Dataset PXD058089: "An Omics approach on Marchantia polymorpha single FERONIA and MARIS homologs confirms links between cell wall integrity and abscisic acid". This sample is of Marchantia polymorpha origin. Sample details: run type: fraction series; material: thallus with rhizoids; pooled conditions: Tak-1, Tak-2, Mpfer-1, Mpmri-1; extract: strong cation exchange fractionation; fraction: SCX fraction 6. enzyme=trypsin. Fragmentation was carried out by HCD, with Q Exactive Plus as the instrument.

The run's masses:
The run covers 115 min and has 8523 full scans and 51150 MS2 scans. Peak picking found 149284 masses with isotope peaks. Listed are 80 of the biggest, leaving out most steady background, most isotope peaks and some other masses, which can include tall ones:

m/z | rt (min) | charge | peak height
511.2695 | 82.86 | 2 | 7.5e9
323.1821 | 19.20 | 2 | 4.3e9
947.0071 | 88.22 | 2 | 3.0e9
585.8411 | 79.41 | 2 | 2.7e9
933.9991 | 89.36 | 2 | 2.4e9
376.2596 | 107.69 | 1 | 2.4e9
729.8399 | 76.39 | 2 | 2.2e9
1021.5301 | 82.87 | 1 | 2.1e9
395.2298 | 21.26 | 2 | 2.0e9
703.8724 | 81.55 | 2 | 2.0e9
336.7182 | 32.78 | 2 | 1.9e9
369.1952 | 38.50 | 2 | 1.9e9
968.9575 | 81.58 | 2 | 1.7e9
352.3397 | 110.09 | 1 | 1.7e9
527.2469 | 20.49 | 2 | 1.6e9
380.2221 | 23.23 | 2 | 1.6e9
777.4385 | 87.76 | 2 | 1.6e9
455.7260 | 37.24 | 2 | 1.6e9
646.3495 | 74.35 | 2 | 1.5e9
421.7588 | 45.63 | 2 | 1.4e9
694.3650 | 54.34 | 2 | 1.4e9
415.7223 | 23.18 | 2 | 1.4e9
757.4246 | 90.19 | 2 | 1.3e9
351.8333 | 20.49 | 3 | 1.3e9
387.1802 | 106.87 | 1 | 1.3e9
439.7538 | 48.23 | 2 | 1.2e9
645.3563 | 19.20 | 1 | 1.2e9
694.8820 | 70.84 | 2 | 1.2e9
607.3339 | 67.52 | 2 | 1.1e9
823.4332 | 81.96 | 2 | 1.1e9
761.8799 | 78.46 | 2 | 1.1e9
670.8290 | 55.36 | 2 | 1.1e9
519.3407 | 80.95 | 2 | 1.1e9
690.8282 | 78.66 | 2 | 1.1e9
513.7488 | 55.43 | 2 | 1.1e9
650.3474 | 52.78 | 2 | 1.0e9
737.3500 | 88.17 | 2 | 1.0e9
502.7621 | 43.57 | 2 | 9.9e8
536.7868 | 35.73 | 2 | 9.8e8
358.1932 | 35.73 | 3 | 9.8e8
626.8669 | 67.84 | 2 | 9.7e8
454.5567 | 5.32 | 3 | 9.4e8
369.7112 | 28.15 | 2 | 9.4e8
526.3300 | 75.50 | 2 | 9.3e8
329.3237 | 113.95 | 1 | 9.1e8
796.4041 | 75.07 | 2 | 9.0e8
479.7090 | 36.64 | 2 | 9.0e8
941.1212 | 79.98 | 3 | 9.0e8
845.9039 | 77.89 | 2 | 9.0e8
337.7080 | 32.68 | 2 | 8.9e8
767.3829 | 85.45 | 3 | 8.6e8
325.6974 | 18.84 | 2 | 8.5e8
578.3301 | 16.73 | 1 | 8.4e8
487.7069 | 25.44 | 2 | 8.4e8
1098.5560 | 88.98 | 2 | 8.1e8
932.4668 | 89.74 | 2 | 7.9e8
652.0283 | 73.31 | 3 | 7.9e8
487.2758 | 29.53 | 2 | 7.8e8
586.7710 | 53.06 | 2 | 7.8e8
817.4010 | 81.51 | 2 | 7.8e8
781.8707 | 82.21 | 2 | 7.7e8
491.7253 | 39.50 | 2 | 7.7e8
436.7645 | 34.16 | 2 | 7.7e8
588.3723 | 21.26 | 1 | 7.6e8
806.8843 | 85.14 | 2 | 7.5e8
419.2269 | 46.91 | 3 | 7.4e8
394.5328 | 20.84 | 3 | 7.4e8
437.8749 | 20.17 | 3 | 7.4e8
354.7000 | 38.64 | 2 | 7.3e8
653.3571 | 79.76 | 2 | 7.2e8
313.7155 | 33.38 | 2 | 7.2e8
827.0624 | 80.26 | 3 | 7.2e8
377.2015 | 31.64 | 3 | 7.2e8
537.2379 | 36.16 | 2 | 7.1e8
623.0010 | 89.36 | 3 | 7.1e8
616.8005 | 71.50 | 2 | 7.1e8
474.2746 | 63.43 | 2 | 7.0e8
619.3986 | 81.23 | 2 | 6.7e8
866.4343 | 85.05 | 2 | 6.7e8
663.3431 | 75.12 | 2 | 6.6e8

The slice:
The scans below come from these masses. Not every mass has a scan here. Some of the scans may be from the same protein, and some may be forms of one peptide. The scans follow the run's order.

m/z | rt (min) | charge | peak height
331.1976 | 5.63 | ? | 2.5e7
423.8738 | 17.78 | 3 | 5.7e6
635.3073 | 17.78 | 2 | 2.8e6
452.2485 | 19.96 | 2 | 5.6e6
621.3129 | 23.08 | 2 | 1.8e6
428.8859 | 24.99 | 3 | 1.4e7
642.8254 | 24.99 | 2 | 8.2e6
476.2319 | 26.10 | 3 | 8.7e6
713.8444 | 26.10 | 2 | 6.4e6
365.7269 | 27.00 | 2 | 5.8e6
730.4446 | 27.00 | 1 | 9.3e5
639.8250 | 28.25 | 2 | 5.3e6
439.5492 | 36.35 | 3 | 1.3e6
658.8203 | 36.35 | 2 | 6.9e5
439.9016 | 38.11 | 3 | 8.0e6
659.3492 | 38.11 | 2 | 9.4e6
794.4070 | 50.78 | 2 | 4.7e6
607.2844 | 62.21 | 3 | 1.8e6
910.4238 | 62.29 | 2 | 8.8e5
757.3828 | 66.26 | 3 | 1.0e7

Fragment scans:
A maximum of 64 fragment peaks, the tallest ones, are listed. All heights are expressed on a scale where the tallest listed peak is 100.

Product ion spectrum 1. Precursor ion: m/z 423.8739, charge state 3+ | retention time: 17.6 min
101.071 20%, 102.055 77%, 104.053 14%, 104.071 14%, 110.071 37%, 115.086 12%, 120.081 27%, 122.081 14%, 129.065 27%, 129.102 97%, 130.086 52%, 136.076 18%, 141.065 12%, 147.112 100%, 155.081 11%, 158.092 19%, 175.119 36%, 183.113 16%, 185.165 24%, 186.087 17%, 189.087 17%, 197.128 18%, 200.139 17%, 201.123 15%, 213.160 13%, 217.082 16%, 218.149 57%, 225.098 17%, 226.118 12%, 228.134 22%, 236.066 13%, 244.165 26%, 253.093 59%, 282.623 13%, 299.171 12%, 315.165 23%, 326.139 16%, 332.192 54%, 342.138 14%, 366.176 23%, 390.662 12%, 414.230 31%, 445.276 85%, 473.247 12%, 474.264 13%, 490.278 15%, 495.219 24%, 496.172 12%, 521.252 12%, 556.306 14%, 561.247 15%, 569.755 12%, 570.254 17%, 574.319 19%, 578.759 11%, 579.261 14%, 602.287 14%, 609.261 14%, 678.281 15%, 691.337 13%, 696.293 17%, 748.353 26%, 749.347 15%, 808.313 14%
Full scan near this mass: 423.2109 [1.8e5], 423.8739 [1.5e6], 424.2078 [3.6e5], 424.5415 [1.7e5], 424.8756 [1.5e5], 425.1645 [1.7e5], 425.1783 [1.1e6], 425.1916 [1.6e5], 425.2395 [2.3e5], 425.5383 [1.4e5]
Fragment matches:
- y1+, 147.112
- y2+, 218.149
- y3+, 332.192
- y4+, 445.276
- y5+, 574.319
- y9++, 521.252
- y10++, 578.759
- b3+, 366.176
- b4+, 495.219
- b5+, 609.261
- b6+, 696.293
- y1-H2O+, 129.102
- y1-NH3+, 130.086
- y2-H2O+, 200.139
- y3-NH3+, 315.165
- y5-H2O+, 556.306
- y10-H2O++, 569.755
- y10-NH3++, 570.254
- b6-H2O+, 678.281
- b7-NH3+, 808.313
- a2+, 201.123
- int(LNA), 299.171
- immonium E, 102.055
- immonium H, 110.071
- y10++ 13C, 579.261
Sequence: LDHENSELNAK (confidence 99%)
Protein: Uncharacterized protein (AXG93_4242s1160, A0A176VVL7)

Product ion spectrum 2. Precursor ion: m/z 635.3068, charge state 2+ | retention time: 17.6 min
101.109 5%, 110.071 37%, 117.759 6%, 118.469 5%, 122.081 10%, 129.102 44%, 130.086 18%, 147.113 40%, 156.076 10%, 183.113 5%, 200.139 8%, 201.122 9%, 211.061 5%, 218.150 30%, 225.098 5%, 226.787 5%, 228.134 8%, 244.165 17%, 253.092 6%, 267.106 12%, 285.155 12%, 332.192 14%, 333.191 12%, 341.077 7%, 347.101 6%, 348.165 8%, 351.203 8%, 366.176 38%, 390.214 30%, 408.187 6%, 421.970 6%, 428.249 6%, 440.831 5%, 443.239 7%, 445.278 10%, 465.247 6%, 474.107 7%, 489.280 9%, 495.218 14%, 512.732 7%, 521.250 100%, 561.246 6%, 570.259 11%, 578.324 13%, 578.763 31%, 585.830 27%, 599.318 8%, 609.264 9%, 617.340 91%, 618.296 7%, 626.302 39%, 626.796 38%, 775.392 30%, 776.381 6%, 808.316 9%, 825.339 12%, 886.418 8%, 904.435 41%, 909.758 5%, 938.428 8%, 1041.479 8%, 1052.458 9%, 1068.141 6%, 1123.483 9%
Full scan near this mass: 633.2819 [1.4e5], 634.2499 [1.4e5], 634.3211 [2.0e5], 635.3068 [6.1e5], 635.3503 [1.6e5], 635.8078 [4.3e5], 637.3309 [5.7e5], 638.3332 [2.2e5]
Same neutral mass as scan 1, in a different charge state and at about the same time. The peaks in common include that scan's b4+, b5+, y1+, y2+, y3+, y4+, y9++ and y10++.
Fragment matches:
- y1+, 147.113
- y2+, 218.150
- y3+, 332.192
- y4+, 445.278
- y7+, 775.392
- y8+, 904.435
- y9++, 521.250
- y10++, 578.763
- b3+, 366.176
- b4+, 495.218
- b5+, 609.264
- b7+, 825.339
- b8+, 938.428
- b9+, 1052.458
- y1-H2O+, 129.102
- y1-NH3+, 130.086
- y2-H2O+, 200.139
- y4-NH3+, 428.249
- y8-H2O+, 886.418
- y9-NH3++, 512.732
- b3-H2O+, 348.165
- b7-NH3+, 808.316
- a2+, 201.122
- parent-H2O++, 626.302
- parent-NH3++, 626.796
- int(DH-CO), 225.098
- int(LN), 228.134
- int(DH), 253.092
- int(HE), 267.106
- immonium K, 101.109
- immonium H, 110.071
Sequence: LDHENSELNAK (confidence 99%)
Protein: Uncharacterized protein (AXG93_4242s1160, A0A176VVL7)

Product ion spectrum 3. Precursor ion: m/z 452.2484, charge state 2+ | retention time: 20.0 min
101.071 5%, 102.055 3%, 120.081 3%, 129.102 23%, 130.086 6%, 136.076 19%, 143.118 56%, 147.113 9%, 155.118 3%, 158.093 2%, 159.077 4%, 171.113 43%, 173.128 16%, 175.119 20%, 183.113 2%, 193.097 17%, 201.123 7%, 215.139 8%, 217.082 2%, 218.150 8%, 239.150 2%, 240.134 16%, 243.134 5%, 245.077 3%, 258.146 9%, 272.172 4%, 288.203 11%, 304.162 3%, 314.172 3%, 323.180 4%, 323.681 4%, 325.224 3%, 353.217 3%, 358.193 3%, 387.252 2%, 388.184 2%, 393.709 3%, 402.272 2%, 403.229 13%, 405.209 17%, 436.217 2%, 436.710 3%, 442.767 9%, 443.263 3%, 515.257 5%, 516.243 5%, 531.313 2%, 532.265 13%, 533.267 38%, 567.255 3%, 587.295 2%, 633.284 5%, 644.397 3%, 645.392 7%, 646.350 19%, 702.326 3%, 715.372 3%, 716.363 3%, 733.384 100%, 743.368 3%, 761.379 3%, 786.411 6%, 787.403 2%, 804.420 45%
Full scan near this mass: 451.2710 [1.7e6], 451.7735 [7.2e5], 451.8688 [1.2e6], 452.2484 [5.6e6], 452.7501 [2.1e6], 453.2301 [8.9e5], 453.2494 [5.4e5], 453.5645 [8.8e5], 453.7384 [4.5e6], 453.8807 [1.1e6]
Fragment matches:
- y1+, 175.119
- y2+, 304.162
- y3+, 405.209
- y4+, 533.267
- y5+, 646.350
- y5++, 323.681
- y6+, 733.384
- y7+, 804.420
- b2+, 171.113
- b3+, 258.146
- y1-NH3+, 158.093
- y3-NH3+, 388.184
- y4-H2O+, 515.257
- y4-NH3+, 516.243
- y6-H2O+, 715.372
- y6-NH3+, 716.363
- y6-H2O++, 358.193
- y7-H2O+, 786.411
- y7-H2O++, 393.709
- b3-H2O+, 240.134
- b4-H2O+, 353.217
- a2+, 143.118
- int(AS), 159.077
- int(SL-CO), 173.128
- int(SL-H2O), 183.113
- int(SL), 201.123
- immonium Q, 101.071
- immonium E, 102.055
Sequence: VASLQTER (confidence 99%)
Protein: Uncharacterized protein (AXG93_4242s1160, A0A176VVL7)

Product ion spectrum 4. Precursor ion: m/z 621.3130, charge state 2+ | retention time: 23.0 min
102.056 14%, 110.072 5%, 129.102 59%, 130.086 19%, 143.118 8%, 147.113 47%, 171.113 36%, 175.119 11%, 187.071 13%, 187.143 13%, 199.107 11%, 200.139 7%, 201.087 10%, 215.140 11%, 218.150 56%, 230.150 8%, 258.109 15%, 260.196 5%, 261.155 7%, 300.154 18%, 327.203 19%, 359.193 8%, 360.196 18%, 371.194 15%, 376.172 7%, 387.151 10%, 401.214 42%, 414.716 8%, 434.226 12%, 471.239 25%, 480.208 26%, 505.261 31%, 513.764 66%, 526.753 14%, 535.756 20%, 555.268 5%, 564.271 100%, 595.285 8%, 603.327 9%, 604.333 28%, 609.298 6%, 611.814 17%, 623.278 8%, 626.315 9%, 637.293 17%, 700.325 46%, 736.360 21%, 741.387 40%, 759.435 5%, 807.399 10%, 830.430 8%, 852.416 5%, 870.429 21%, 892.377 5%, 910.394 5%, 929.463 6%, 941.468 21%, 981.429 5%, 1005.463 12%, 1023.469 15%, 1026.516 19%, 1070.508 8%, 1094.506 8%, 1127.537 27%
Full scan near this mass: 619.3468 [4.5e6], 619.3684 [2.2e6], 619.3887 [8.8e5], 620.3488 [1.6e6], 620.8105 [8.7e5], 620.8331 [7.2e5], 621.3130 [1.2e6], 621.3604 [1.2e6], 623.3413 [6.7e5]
Fragment matches:
- y1+, 147.113
- y2+, 218.150
- y4+, 434.226
- y5+, 505.261
- y6+, 604.333
- y7+, 741.387
- y8+, 870.429
- y9+, 941.468
- y9++, 471.239
- y10+, 1070.508
- y10++, 535.756
- y11+, 1127.537
- y11++, 564.271
- b2+, 171.113
- b3+, 300.154
- b4+, 371.194
- b6+, 637.293
- b7+, 736.360
- b8+, 807.399
- b10+, 1023.469
- b11+, 1094.506
- y1-H2O+, 129.102
- y1-NH3+, 130.086
- y2-H2O+, 200.139
- y8-H2O+, 852.416
- y10-H2O++, 526.753
- y11-H2O++, 555.268
- b10-H2O+, 1005.463
- a2+, 143.118
- a6+, 609.298
- parent-H2O++, 611.814
- int(GE), 187.071
- int(EA), 201.087
- int(GEA), 258.109
- int(GEAE), 387.151
- immonium E, 102.056
- immonium H, 110.072
Sequence: IGEAEHVASEAK at M+1 (confidence 99%)
Protein: Uncharacterized protein (AXG93_4242s1160, A0A176VVL7)

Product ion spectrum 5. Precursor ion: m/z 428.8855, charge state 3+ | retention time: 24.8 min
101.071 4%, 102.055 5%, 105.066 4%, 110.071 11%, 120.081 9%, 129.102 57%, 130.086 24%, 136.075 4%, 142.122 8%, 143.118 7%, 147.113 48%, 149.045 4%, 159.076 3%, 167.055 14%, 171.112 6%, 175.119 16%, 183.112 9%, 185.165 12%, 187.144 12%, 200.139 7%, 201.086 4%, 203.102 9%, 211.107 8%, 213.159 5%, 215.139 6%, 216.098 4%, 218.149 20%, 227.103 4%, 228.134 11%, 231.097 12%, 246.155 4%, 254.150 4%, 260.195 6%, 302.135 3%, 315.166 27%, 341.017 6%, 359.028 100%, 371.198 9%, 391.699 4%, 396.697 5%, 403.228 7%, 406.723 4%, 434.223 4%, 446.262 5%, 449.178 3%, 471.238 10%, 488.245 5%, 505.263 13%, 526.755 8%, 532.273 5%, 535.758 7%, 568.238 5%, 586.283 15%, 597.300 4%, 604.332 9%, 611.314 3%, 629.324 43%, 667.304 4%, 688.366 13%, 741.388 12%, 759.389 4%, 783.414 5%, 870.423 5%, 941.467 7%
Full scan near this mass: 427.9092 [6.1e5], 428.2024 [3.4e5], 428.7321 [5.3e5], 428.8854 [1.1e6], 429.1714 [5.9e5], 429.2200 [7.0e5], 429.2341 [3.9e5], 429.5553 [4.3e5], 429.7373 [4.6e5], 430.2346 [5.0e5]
Fragment matches:
- y1+, 147.113
- y2+, 218.149
- y4+, 434.223
- y5+, 505.263
- y6+, 604.332
- y7+, 741.388
- y7++, 371.198
- y8+, 870.423
- y9+, 941.467
- y9++, 471.238
- y10++, 535.758
- y11++, 586.283
- b2+, 215.139
- y1-H2O+, 129.102
- y1-NH3+, 130.086
- y2-H2O+, 200.139
- y10-H2O++, 526.755
- a2+, 187.144
- int(TEA), 302.135
- immonium E, 102.055
- immonium H, 110.071
Sequence: ITEAEHVASEAK (confidence 99%)
Protein: Uncharacterized protein (AXG93_4242s1160, A0A176VVL7)

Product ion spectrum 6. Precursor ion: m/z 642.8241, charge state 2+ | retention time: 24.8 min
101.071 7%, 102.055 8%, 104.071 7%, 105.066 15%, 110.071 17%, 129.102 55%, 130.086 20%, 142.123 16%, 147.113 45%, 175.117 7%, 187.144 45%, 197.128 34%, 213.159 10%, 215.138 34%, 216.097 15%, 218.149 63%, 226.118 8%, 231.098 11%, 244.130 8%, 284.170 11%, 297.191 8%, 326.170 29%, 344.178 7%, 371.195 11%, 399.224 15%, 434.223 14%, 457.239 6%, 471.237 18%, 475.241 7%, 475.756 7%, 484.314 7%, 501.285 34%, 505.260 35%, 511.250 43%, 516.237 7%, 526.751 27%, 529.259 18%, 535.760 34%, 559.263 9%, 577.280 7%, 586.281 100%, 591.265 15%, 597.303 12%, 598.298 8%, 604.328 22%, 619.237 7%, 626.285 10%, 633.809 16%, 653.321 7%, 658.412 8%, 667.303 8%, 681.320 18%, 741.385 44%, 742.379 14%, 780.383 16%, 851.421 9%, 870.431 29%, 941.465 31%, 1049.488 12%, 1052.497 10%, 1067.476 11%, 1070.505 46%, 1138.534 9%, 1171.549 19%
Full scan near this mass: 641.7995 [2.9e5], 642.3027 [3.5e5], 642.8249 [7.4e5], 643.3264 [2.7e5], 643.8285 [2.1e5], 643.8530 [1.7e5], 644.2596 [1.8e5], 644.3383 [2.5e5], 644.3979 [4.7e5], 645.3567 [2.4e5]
Same neutral mass as scan 5, at another charge and at about the same time. Shared peaks include that scan's y6+, y7+, y7++, y8+, y9+, y9++, y10++ and y11++.
Fragment matches:
- y1+, 147.113
- y2+, 218.149
- y4+, 434.223
- y5+, 505.260
- y6+, 604.328
- y7+, 741.385
- y7++, 371.195
- y8+, 870.431
- y9+, 941.465
- y9++, 471.237
- y10+, 1070.505
- y10++, 535.760
- y11+, 1171.549
- y11++, 586.281
- b2+, 215.138
- b3+, 344.178
- b6+, 681.320
- b7+, 780.383
- b8+, 851.421
- b11+, 1138.534
- y1-H2O+, 129.102
- y1-NH3+, 130.086
- y10-H2O+, 1052.497
- y10-H2O++, 526.751
- y11-H2O++, 577.280
- b2-H2O+, 197.128
- b3-H2O+, 326.170
- b10-H2O+, 1049.488
- a2+, 187.144
- a6+, 653.321
- int(TE), 231.098
- immonium E, 102.055
- immonium H, 110.071
Sequence: ITEAEHVASEAK (confidence 99%)
Protein: Uncharacterized protein (AXG93_4242s1160, A0A176VVL7)

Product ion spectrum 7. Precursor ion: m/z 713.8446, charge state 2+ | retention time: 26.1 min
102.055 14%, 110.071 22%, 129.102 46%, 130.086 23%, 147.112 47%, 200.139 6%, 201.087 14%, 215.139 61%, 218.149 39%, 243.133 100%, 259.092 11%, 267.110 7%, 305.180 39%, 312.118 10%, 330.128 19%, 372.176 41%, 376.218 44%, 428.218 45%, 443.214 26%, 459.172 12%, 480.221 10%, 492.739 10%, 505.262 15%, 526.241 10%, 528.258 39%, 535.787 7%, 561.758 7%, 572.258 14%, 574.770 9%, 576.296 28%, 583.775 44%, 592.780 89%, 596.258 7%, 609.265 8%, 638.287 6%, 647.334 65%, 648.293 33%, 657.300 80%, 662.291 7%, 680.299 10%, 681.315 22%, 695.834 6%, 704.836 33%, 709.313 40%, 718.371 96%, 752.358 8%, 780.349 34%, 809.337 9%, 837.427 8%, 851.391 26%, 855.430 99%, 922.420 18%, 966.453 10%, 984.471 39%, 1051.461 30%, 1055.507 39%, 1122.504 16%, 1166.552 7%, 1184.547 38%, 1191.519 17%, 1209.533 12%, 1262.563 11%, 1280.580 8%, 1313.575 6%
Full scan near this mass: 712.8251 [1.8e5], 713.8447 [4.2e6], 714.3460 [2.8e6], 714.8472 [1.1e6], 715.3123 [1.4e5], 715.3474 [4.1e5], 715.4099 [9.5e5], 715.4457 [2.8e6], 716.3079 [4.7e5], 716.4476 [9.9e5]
Fragment matches:
- y1+, 147.112
- y2+, 218.149
- y3+, 305.180
- y4+, 376.218
- y5+, 505.262
- y6+, 576.296
- y7+, 647.334
- y8+, 718.371
- y9+, 855.430
- y9++, 428.218
- y10+, 984.471
- y10++, 492.739
- y11+, 1055.507
- y11++, 528.258
- y12+, 1184.547
- y12++, 592.780
- y13++, 657.300
- b2+, 243.133
- b3+, 372.176
- b4+, 443.214
- b5+, 572.258
- b6+, 709.313
- b7+, 780.349
- b8+, 851.391
- b9+, 922.420
- b10+, 1051.461
- b10++, 526.241
- b11+, 1122.504
- b11++, 561.758
- b12+, 1209.533
- b13+, 1280.580
- y1-H2O+, 129.102
- y1-NH3+, 130.086
- y2-H2O+, 200.139
- y9-H2O+, 837.427
- y10-H2O+, 966.453
- y12-H2O+, 1166.552
- y12-H2O++, 583.775
- y13-H2O++, 648.293
- b12-H2O+, 1191.519
- b13-H2O+, 1262.563
- a2+, 215.139
- a6+, 681.315
- a7+, 752.358
- parent-H2O++, 704.836
- int(EA), 201.087
- int(EE), 259.092
- int(EH), 267.110
- int(EEA-H2O), 312.118
- int(EEA), 330.128
- int(EEAE), 459.172
- immonium E, 102.055
- immonium H, 110.071
Sequence: IEEAEHAAAEASAK (confidence 99%)
Protein: Uncharacterized protein (AXG93_4242s1160, A0A176VVL7)

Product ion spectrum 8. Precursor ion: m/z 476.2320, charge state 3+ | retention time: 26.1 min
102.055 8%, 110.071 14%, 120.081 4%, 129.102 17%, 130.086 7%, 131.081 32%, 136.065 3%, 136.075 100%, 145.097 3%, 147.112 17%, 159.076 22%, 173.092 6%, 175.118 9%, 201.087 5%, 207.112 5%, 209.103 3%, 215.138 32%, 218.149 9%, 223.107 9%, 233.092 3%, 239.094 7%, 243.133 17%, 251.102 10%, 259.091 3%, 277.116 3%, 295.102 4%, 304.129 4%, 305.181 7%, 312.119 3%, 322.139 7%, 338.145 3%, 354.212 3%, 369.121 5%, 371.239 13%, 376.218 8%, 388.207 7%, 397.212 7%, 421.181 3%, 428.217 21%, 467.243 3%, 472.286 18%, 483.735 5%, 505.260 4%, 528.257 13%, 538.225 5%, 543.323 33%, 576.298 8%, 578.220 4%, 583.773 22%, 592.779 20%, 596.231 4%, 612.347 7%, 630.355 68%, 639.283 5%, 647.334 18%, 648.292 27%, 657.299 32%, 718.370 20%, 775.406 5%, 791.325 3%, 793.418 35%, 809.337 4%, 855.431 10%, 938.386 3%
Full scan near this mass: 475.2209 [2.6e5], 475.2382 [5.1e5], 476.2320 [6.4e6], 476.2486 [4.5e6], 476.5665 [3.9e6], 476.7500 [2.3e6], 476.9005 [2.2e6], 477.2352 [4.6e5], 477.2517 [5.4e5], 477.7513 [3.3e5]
The same neutral mass as scan 7, in a different charge state and at about the same time. Recurring here: scan 7's y6+, y7+, y8+, y9+, y9++, y11++, y12++ and y13++.
Fragment matches:
- y1+, 147.112
- y2+, 218.149
- y3+, 305.181
- y4+, 376.218
- y5+, 505.260
- y6+, 576.298
- y7+, 647.334
- y8+, 718.370
- y9+, 855.431
- y9++, 428.217
- y11++, 528.257
- y12++, 592.779
- y13++, 657.299
- b2+, 243.133
- y1-H2O+, 129.102
- y1-NH3+, 130.086
- y10-H2O++, 483.735
- y12-H2O++, 583.773
- y13-H2O++, 648.292
- a2+, 215.138
- int(AEH), 338.145
- immonium E, 102.055
- immonium H, 110.071
Sequence: IEEAEHAAAEASAK (confidence 99%)
Protein: Uncharacterized protein (AXG93_4242s1160, A0A176VVL7)

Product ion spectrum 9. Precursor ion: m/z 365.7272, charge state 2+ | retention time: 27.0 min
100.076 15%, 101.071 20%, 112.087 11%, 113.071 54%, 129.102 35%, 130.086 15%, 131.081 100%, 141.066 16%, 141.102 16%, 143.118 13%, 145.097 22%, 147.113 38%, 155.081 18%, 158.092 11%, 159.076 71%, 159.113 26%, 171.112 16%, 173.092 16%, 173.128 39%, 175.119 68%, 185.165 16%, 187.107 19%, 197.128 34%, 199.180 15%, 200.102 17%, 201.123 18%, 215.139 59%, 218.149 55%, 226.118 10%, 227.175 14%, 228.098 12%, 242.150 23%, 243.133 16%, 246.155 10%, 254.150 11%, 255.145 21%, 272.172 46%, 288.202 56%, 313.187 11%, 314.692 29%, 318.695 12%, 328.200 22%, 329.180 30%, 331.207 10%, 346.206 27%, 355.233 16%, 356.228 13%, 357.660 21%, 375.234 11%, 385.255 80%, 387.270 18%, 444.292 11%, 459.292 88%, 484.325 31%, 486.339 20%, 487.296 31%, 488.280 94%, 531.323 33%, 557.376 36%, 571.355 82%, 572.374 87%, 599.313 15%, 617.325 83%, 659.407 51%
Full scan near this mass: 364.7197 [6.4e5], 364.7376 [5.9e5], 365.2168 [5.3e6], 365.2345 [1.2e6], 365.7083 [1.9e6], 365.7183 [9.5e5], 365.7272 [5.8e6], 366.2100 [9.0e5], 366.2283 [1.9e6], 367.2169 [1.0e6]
Fragment matches:
- y1+, 147.113
- y2+, 218.149
- y3+, 346.206
- y4+, 459.292
- y5+, 572.374
- y6+, 659.407
- b2+, 159.076
- y1-H2O+, 129.102
- y1-NH3+, 130.086
- y2-NH3+, 201.123
- y3-NH3+, 329.180
- b2-H2O+, 141.066
- b3-H2O+, 254.150
- a2+, 131.081
- int(LQA), 313.187
- int(LLQ), 355.233
- immonium Q, 101.071
Sequence: ASLLQAK (confidence 99%)
Protein: Uncharacterized protein (AXG93_4242s1160, A0A176VVL7)

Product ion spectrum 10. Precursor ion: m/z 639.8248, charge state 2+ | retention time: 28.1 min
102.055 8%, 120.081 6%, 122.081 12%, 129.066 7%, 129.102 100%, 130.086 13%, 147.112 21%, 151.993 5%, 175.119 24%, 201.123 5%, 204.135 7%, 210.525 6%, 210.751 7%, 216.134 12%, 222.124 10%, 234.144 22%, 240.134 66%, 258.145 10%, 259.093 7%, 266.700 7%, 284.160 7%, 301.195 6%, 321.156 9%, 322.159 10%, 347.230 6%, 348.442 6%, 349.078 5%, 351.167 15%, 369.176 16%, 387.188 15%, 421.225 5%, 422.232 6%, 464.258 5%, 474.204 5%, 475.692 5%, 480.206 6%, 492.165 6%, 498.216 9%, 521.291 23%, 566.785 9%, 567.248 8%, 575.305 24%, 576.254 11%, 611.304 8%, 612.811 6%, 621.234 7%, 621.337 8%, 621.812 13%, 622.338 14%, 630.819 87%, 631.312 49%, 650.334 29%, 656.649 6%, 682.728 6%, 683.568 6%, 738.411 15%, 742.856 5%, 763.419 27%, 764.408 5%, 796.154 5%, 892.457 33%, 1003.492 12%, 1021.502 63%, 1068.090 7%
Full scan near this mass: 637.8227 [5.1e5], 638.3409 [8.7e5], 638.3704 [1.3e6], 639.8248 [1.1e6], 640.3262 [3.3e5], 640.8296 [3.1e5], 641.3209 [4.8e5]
Fragment matches:
- y1+, 147.112
- y2+, 234.144
- y3+, 347.230
- y5+, 521.291
- y6+, 650.334
- y7+, 763.419
- y8+, 892.457
- y9+, 1021.502
- y10++, 575.305
- b2+, 258.145
- b3+, 387.188
- y1-H2O+, 129.102
- y1-NH3+, 130.086
- y2-H2O+, 216.134
- y9-H2O+, 1003.492
- y10-NH3++, 566.785
- b2-H2O+, 240.134
- b3-H2O+, 369.176
- b4-H2O+, 498.216
- b5-H2O+, 611.304
- a1+, 102.055
- parent-H2O++, 630.819
- parent-NH3++, 631.312
- int(SL), 201.123
- int(EE), 259.093
Sequence: EKEELESSLSK (confidence 99%)
Protein: Uncharacterized protein (AXG93_4242s1160, A0A176VVL7)

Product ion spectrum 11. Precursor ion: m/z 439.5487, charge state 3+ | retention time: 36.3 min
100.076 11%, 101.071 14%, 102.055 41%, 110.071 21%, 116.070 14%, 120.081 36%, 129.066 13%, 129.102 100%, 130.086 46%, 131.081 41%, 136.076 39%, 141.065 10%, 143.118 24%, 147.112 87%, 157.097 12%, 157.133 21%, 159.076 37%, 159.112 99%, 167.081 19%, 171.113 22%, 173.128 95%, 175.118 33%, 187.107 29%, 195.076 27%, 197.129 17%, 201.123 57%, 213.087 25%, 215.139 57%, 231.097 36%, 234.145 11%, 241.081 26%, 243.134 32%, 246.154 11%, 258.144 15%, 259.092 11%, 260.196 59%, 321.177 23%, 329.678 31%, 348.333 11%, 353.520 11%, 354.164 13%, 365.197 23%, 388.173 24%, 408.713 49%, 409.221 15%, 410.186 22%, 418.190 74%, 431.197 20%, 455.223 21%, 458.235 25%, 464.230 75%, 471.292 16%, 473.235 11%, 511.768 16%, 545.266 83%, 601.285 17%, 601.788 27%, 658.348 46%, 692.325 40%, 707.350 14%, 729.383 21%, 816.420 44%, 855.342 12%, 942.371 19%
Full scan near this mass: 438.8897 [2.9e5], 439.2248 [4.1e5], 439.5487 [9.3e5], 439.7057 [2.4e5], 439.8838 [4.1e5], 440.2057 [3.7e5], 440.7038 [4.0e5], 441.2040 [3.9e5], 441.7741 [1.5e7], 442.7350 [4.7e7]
Fragment matches:
- y1+, 147.112
- y2+, 234.145
- y3+, 321.177
- y4+, 458.235
- y5+, 545.266
- y6+, 658.348
- y6++, 329.678
- y7+, 729.383
- y7++, 365.197
- y8+, 816.420
- y8++, 408.713
- y9++, 473.235
- y10+++, 353.520
- b2+, 259.092
- y1-H2O+, 129.102
- y1-NH3+, 130.086
- y9-H2O++, 464.230
- b2-H2O+, 241.081
- b3-H2O+, 354.164
- a1+, 102.055
- a2+, 231.097
- int(ALSH), 409.221
- immonium H, 110.071
Sequence: EELESALSHSSK (confidence 99%)
Protein: Uncharacterized protein (AXG93_4242s1160, A0A176VVL7)

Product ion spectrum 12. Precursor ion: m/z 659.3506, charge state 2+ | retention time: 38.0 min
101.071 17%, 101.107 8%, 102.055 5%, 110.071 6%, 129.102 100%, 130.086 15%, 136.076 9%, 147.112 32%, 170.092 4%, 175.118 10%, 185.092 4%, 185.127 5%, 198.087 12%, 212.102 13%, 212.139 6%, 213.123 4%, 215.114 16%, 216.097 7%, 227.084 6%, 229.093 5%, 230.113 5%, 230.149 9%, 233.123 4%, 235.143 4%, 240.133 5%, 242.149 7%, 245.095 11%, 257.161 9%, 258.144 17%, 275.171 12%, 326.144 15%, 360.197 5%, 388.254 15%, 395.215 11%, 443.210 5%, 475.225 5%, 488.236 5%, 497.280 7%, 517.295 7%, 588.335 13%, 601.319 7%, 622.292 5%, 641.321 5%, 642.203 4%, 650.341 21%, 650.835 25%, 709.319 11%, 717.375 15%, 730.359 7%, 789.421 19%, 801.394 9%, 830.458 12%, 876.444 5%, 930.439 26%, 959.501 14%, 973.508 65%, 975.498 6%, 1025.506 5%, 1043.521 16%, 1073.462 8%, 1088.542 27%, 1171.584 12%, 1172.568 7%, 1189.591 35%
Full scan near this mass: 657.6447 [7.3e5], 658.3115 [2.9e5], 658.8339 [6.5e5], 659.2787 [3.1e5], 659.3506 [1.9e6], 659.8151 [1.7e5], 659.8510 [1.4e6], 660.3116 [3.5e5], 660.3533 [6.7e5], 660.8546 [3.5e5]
Fragment matches:
- y1+, 147.112
- y2+, 275.171
- y3+, 388.254
- y4+, 517.295
- y5+, 588.335
- y6+, 717.375
- y7+, 830.458
- y8+, 959.501
- y9+, 1088.542
- y10+, 1189.591
- b2+, 230.149
- b4+, 488.236
- b5+, 601.319
- b6+, 730.359
- b7+, 801.394
- b8+, 930.439
- b9+, 1043.521
- b10+, 1171.584
- y1-H2O+, 129.102
- y1-NH3+, 130.086
- y2-H2O+, 257.161
- y2-NH3+, 258.144
- y10-NH3+, 1172.568
- b2-H2O+, 212.139
- b2-NH3+, 213.123
- b9-H2O+, 1025.506
- a1+, 101.107
- parent-H2O++, 650.341
- parent-NH3++, 650.835
- int(LQ), 242.149
- int(ELEA), 443.210
- immonium Q, 101.071
- immonium E, 102.055
Sequence: KTEELEAELQK (confidence 99%)
Protein: Uncharacterized protein (AXG93_4242s1160, A0A176VVL7)

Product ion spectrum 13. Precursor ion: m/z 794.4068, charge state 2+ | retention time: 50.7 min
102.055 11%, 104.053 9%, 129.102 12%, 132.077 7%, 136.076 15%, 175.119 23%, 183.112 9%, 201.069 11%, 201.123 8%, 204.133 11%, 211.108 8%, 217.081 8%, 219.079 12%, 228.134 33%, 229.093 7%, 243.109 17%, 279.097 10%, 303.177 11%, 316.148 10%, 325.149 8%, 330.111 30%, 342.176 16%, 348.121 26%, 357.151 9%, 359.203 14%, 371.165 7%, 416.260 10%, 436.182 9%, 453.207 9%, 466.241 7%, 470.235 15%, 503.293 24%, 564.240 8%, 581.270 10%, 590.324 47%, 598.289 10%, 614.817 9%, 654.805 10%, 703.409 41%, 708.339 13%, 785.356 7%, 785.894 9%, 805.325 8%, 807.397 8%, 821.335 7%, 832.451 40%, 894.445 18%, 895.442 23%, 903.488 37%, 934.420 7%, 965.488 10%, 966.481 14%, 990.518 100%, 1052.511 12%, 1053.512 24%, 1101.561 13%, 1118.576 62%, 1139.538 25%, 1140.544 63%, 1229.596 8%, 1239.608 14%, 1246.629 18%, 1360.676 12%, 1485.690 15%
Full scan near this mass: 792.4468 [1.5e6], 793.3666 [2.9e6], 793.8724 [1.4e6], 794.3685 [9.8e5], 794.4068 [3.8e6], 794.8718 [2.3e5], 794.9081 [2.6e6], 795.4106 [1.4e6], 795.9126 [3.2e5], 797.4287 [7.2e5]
Fragment matches:
- y1+, 175.119
- y2+, 303.177
- y3+, 416.260
- y4+, 503.293
- y5+, 590.324
- y6+, 703.409
- y7+, 832.451
- y8+, 903.488
- y9+, 990.518
- y10+, 1118.576
- y11+, 1246.629
- y12+, 1360.676
- b2+, 228.134
- b3+, 342.176
- b4+, 470.235
- b5+, 598.289
- y11-H2O++, 614.817
- b2-NH3+, 211.108
- b3-NH3+, 325.149
- b4-NH3+, 453.207
- b5-NH3+, 581.270
- parent-NH3++, 785.894
- int(LS-H2O), 183.112
- int(LS), 201.123
- int(NN), 229.093
- int(NQ), 243.109
- int(NNQ), 357.151
- int(NQQ), 371.165
- immonium E, 102.055
Sequence: LNNQQSAELSSLQR (confidence 99%)
Protein: Uncharacterized protein (AXG93_4242s1160, A0A176VVL7)
Apparently also in the isolation window: MSEVSSASVNQSGFR [z=2] - b2+ 219.079, b3+ 348.121, y4+ 466.241, y6+ 708.339, y8+ 894.445, y10+ 1052.511, y11+ 1139.538

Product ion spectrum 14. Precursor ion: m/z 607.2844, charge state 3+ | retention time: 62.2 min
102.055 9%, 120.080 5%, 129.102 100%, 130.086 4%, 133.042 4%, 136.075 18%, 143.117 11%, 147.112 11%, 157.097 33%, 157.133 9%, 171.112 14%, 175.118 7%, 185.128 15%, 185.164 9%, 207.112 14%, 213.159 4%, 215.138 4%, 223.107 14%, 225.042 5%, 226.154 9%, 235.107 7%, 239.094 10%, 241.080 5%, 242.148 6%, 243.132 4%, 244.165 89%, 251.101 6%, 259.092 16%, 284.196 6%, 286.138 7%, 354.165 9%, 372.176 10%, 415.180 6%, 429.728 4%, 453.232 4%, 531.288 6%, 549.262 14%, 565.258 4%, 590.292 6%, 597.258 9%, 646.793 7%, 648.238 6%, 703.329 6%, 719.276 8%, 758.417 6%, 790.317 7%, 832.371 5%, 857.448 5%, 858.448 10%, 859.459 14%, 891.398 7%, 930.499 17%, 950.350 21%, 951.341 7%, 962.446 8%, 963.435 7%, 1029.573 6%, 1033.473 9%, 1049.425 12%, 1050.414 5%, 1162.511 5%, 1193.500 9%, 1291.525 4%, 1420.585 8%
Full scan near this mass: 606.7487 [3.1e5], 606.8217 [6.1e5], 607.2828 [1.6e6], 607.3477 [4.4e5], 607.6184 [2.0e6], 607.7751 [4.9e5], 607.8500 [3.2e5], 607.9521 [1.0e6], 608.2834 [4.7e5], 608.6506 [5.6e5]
Fragment matches:
- y1+, 147.112
- y2+, 244.165
- y8+, 891.398
- y9+, 962.446
- y10+, 1033.473
- y11+, 1193.500
- y11++, 597.258
- y12++, 646.793
- y13++, 703.329
- y15++, 832.371
- b2+, 157.097
- b3+, 286.138
- b4+, 415.180
- y1-NH3+, 130.086
- y2-H2O+, 226.154
- a2+, 129.102
- int(LV-CO), 185.164
- int(LV), 213.159
- int(EL-CO), 215.138
- int(EE-H2O), 241.080
- int(EL), 243.132
- int(EE), 259.092
- int(EEL-H2O), 354.165
- int(EEL), 372.176
- immonium E, 102.055
- immonium C(cam), 133.042
Sequence: GVEELVC[Carbamidomethyl]AASSDDKDPK (confidence 99%)
Protein: FBD domain-containing protein (AXG93_4491s1210, A0A176WRV8)
Apparently also in the isolation window: LAVATNLEQVR [z=2] - y1+ 175.118, b2+ 185.128, b3+ 284.196, y4+ 531.288, y6+ 758.417, y7+ 859.459, y8+ 930.499

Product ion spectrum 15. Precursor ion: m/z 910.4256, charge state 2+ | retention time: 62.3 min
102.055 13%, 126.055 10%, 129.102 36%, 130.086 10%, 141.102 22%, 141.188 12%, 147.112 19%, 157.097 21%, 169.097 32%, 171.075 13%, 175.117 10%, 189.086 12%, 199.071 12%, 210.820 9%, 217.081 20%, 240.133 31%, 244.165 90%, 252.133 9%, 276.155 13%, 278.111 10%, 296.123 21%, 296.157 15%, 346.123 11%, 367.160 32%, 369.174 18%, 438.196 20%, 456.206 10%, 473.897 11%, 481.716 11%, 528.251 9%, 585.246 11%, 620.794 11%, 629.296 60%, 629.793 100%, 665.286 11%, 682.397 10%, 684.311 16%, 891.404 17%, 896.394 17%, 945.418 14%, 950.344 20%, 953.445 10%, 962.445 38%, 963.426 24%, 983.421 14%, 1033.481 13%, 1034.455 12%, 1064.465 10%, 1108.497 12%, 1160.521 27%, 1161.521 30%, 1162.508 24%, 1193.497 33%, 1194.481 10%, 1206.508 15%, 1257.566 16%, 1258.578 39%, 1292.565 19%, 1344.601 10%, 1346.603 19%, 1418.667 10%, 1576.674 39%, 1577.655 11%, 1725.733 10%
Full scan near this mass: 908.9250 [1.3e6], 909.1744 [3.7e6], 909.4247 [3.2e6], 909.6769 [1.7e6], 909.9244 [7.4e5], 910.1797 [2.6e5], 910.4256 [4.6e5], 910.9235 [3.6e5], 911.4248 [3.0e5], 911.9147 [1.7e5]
Same neutral mass as scan 14, in a different charge state and at about the same time. The peaks in common include scan 14's b2+, y1+, y2+, y8+, y9+, y10+ and y11+.
Fragment matches:
- y1+, 147.112
- y2+, 244.165
- y8+, 891.404
- y9+, 962.445
- y9++, 481.716
- y10+, 1033.481
- y11+, 1193.497
- y12+, 1292.565
- b2+, 157.097
- b15+, 1576.674
- y1-NH3+, 130.086
- y9-NH3+, 945.418
- a2+, 129.102
- int(DKDP), 456.206
- immonium E, 102.055
Sequence: GVEELVC[Carbamidomethyl]AASSDDKDPK (confidence 99%)
Protein: FBD domain-containing protein (AXG93_4491s1210, A0A176WRV8)

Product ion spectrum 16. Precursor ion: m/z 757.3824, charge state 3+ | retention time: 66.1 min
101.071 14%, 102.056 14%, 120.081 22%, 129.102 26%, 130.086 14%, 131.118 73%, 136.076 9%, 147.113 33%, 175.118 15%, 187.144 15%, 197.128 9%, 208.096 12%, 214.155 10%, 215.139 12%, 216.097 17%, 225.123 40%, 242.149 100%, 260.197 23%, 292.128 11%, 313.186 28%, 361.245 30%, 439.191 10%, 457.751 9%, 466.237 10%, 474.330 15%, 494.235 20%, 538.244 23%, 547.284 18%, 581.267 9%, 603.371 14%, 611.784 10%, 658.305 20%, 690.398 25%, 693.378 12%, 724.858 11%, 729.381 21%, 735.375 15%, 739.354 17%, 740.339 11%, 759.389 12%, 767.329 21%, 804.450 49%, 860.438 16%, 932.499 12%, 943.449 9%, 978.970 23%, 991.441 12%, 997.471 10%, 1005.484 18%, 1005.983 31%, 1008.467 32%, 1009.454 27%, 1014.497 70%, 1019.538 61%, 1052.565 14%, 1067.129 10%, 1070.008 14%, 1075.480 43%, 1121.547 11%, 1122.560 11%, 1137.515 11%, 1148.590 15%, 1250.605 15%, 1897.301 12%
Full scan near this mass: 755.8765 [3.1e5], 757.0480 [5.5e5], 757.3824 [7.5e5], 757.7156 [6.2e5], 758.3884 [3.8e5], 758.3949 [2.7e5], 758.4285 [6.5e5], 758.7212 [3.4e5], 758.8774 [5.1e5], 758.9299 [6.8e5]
Fragment matches:
- y1+, 147.113
- y2+, 260.197
- y3+, 361.245
- y4+, 474.330
- y5+, 603.371
- y6+, 690.398
- y7+, 804.450
- y8+, 932.499
- y9+, 1019.538
- y10+, 1148.590
- y17++, 943.449
- y18++, 978.970
- y19++, 1014.497
- b2+, 242.149
- b3+, 313.186
- b7+, 735.375
- b10+, 1008.467
- b11+, 1121.547
- b12+, 1250.605
- b19++, 1005.484
- y1-H2O+, 129.102
- y1-NH3+, 130.086
- y8-H2O++, 457.751
- y19-NH3++, 1005.983
- y20-NH3++, 1070.008
- b2-NH3+, 225.123
- b10-NH3+, 991.441
- a2+, 214.155
- int(LT-CO), 187.144
- int(LT-H2O), 197.128
- int(LT), 215.139
- int(SQ), 216.097
- int(VDHS), 439.191
- immonium Q, 101.071
- immonium E, 102.056
Sequence: LQAAVDHSADLESQNSELTLK at M+1 (confidence 99%)
Protein: Uncharacterized protein (AXG93_4242s1160, A0A176VVL7)

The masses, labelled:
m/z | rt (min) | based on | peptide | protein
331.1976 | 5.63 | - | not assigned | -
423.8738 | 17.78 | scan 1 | LDHENSELNAK | Uncharacterized protein (A0A176VVL7)
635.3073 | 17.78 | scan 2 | LDHENSELNAK | Uncharacterized protein (A0A176VVL7)
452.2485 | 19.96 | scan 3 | VASLQTER | Uncharacterized protein (A0A176VVL7)
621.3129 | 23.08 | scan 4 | IGEAEHVASEAK at M+1 | Uncharacterized protein (A0A176VVL7)
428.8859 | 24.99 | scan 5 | ITEAEHVASEAK | Uncharacterized protein (A0A176VVL7)
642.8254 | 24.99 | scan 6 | ITEAEHVASEAK | Uncharacterized protein (A0A176VVL7)
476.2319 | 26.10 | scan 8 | IEEAEHAAAEASAK | Uncharacterized protein (A0A176VVL7)
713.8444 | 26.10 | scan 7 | IEEAEHAAAEASAK | Uncharacterized protein (A0A176VVL7)
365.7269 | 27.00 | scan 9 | ASLLQAK | Uncharacterized protein (A0A176VVL7)
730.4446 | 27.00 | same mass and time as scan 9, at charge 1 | ASLLQAK | Uncharacterized protein (A0A176VVL7)
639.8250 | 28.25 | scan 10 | EKEELESSLSK | Uncharacterized protein (A0A176VVL7)
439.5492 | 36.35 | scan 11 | EELESALSHSSK | Uncharacterized protein (A0A176VVL7)
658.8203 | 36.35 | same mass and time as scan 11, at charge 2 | EELESALSHSSK | Uncharacterized protein (A0A176VVL7)
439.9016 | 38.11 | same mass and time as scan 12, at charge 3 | KTEELEAELQK | Uncharacterized protein (A0A176VVL7)
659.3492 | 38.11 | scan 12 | KTEELEAELQK | Uncharacterized protein (A0A176VVL7)
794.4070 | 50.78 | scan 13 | LNNQQSAELSSLQR | Uncharacterized protein (A0A176VVL7)
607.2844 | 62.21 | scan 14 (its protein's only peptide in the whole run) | GVEELVC[Carbamidomethyl]AASSDDKDPK | FBD domain-containing protein (A0A176WRV8) (rests on one peptide)
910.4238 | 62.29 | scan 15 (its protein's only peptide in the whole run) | GVEELVC[Carbamidomethyl]AASSDDKDPK | FBD domain-containing protein (A0A176WRV8) (rests on one peptide)
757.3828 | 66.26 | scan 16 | LQAAVDHSADLESQNSELTLK at M+1 | Uncharacterized protein (A0A176VVL7)

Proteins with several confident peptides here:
- Scans 1, 2, 3, 4, 5, 6, 7, 8, 9, 10, 11, 12, 13 and 16: 11 peptides of Uncharacterized protein (AXG93_4242s1160, A0A176VVL7). These scans cover residues 526-551, 562-573, 602-612, 638-649, 788-812, 852-872, 971-978, 1002-1012 and 1126-1132 of its 1234 residues.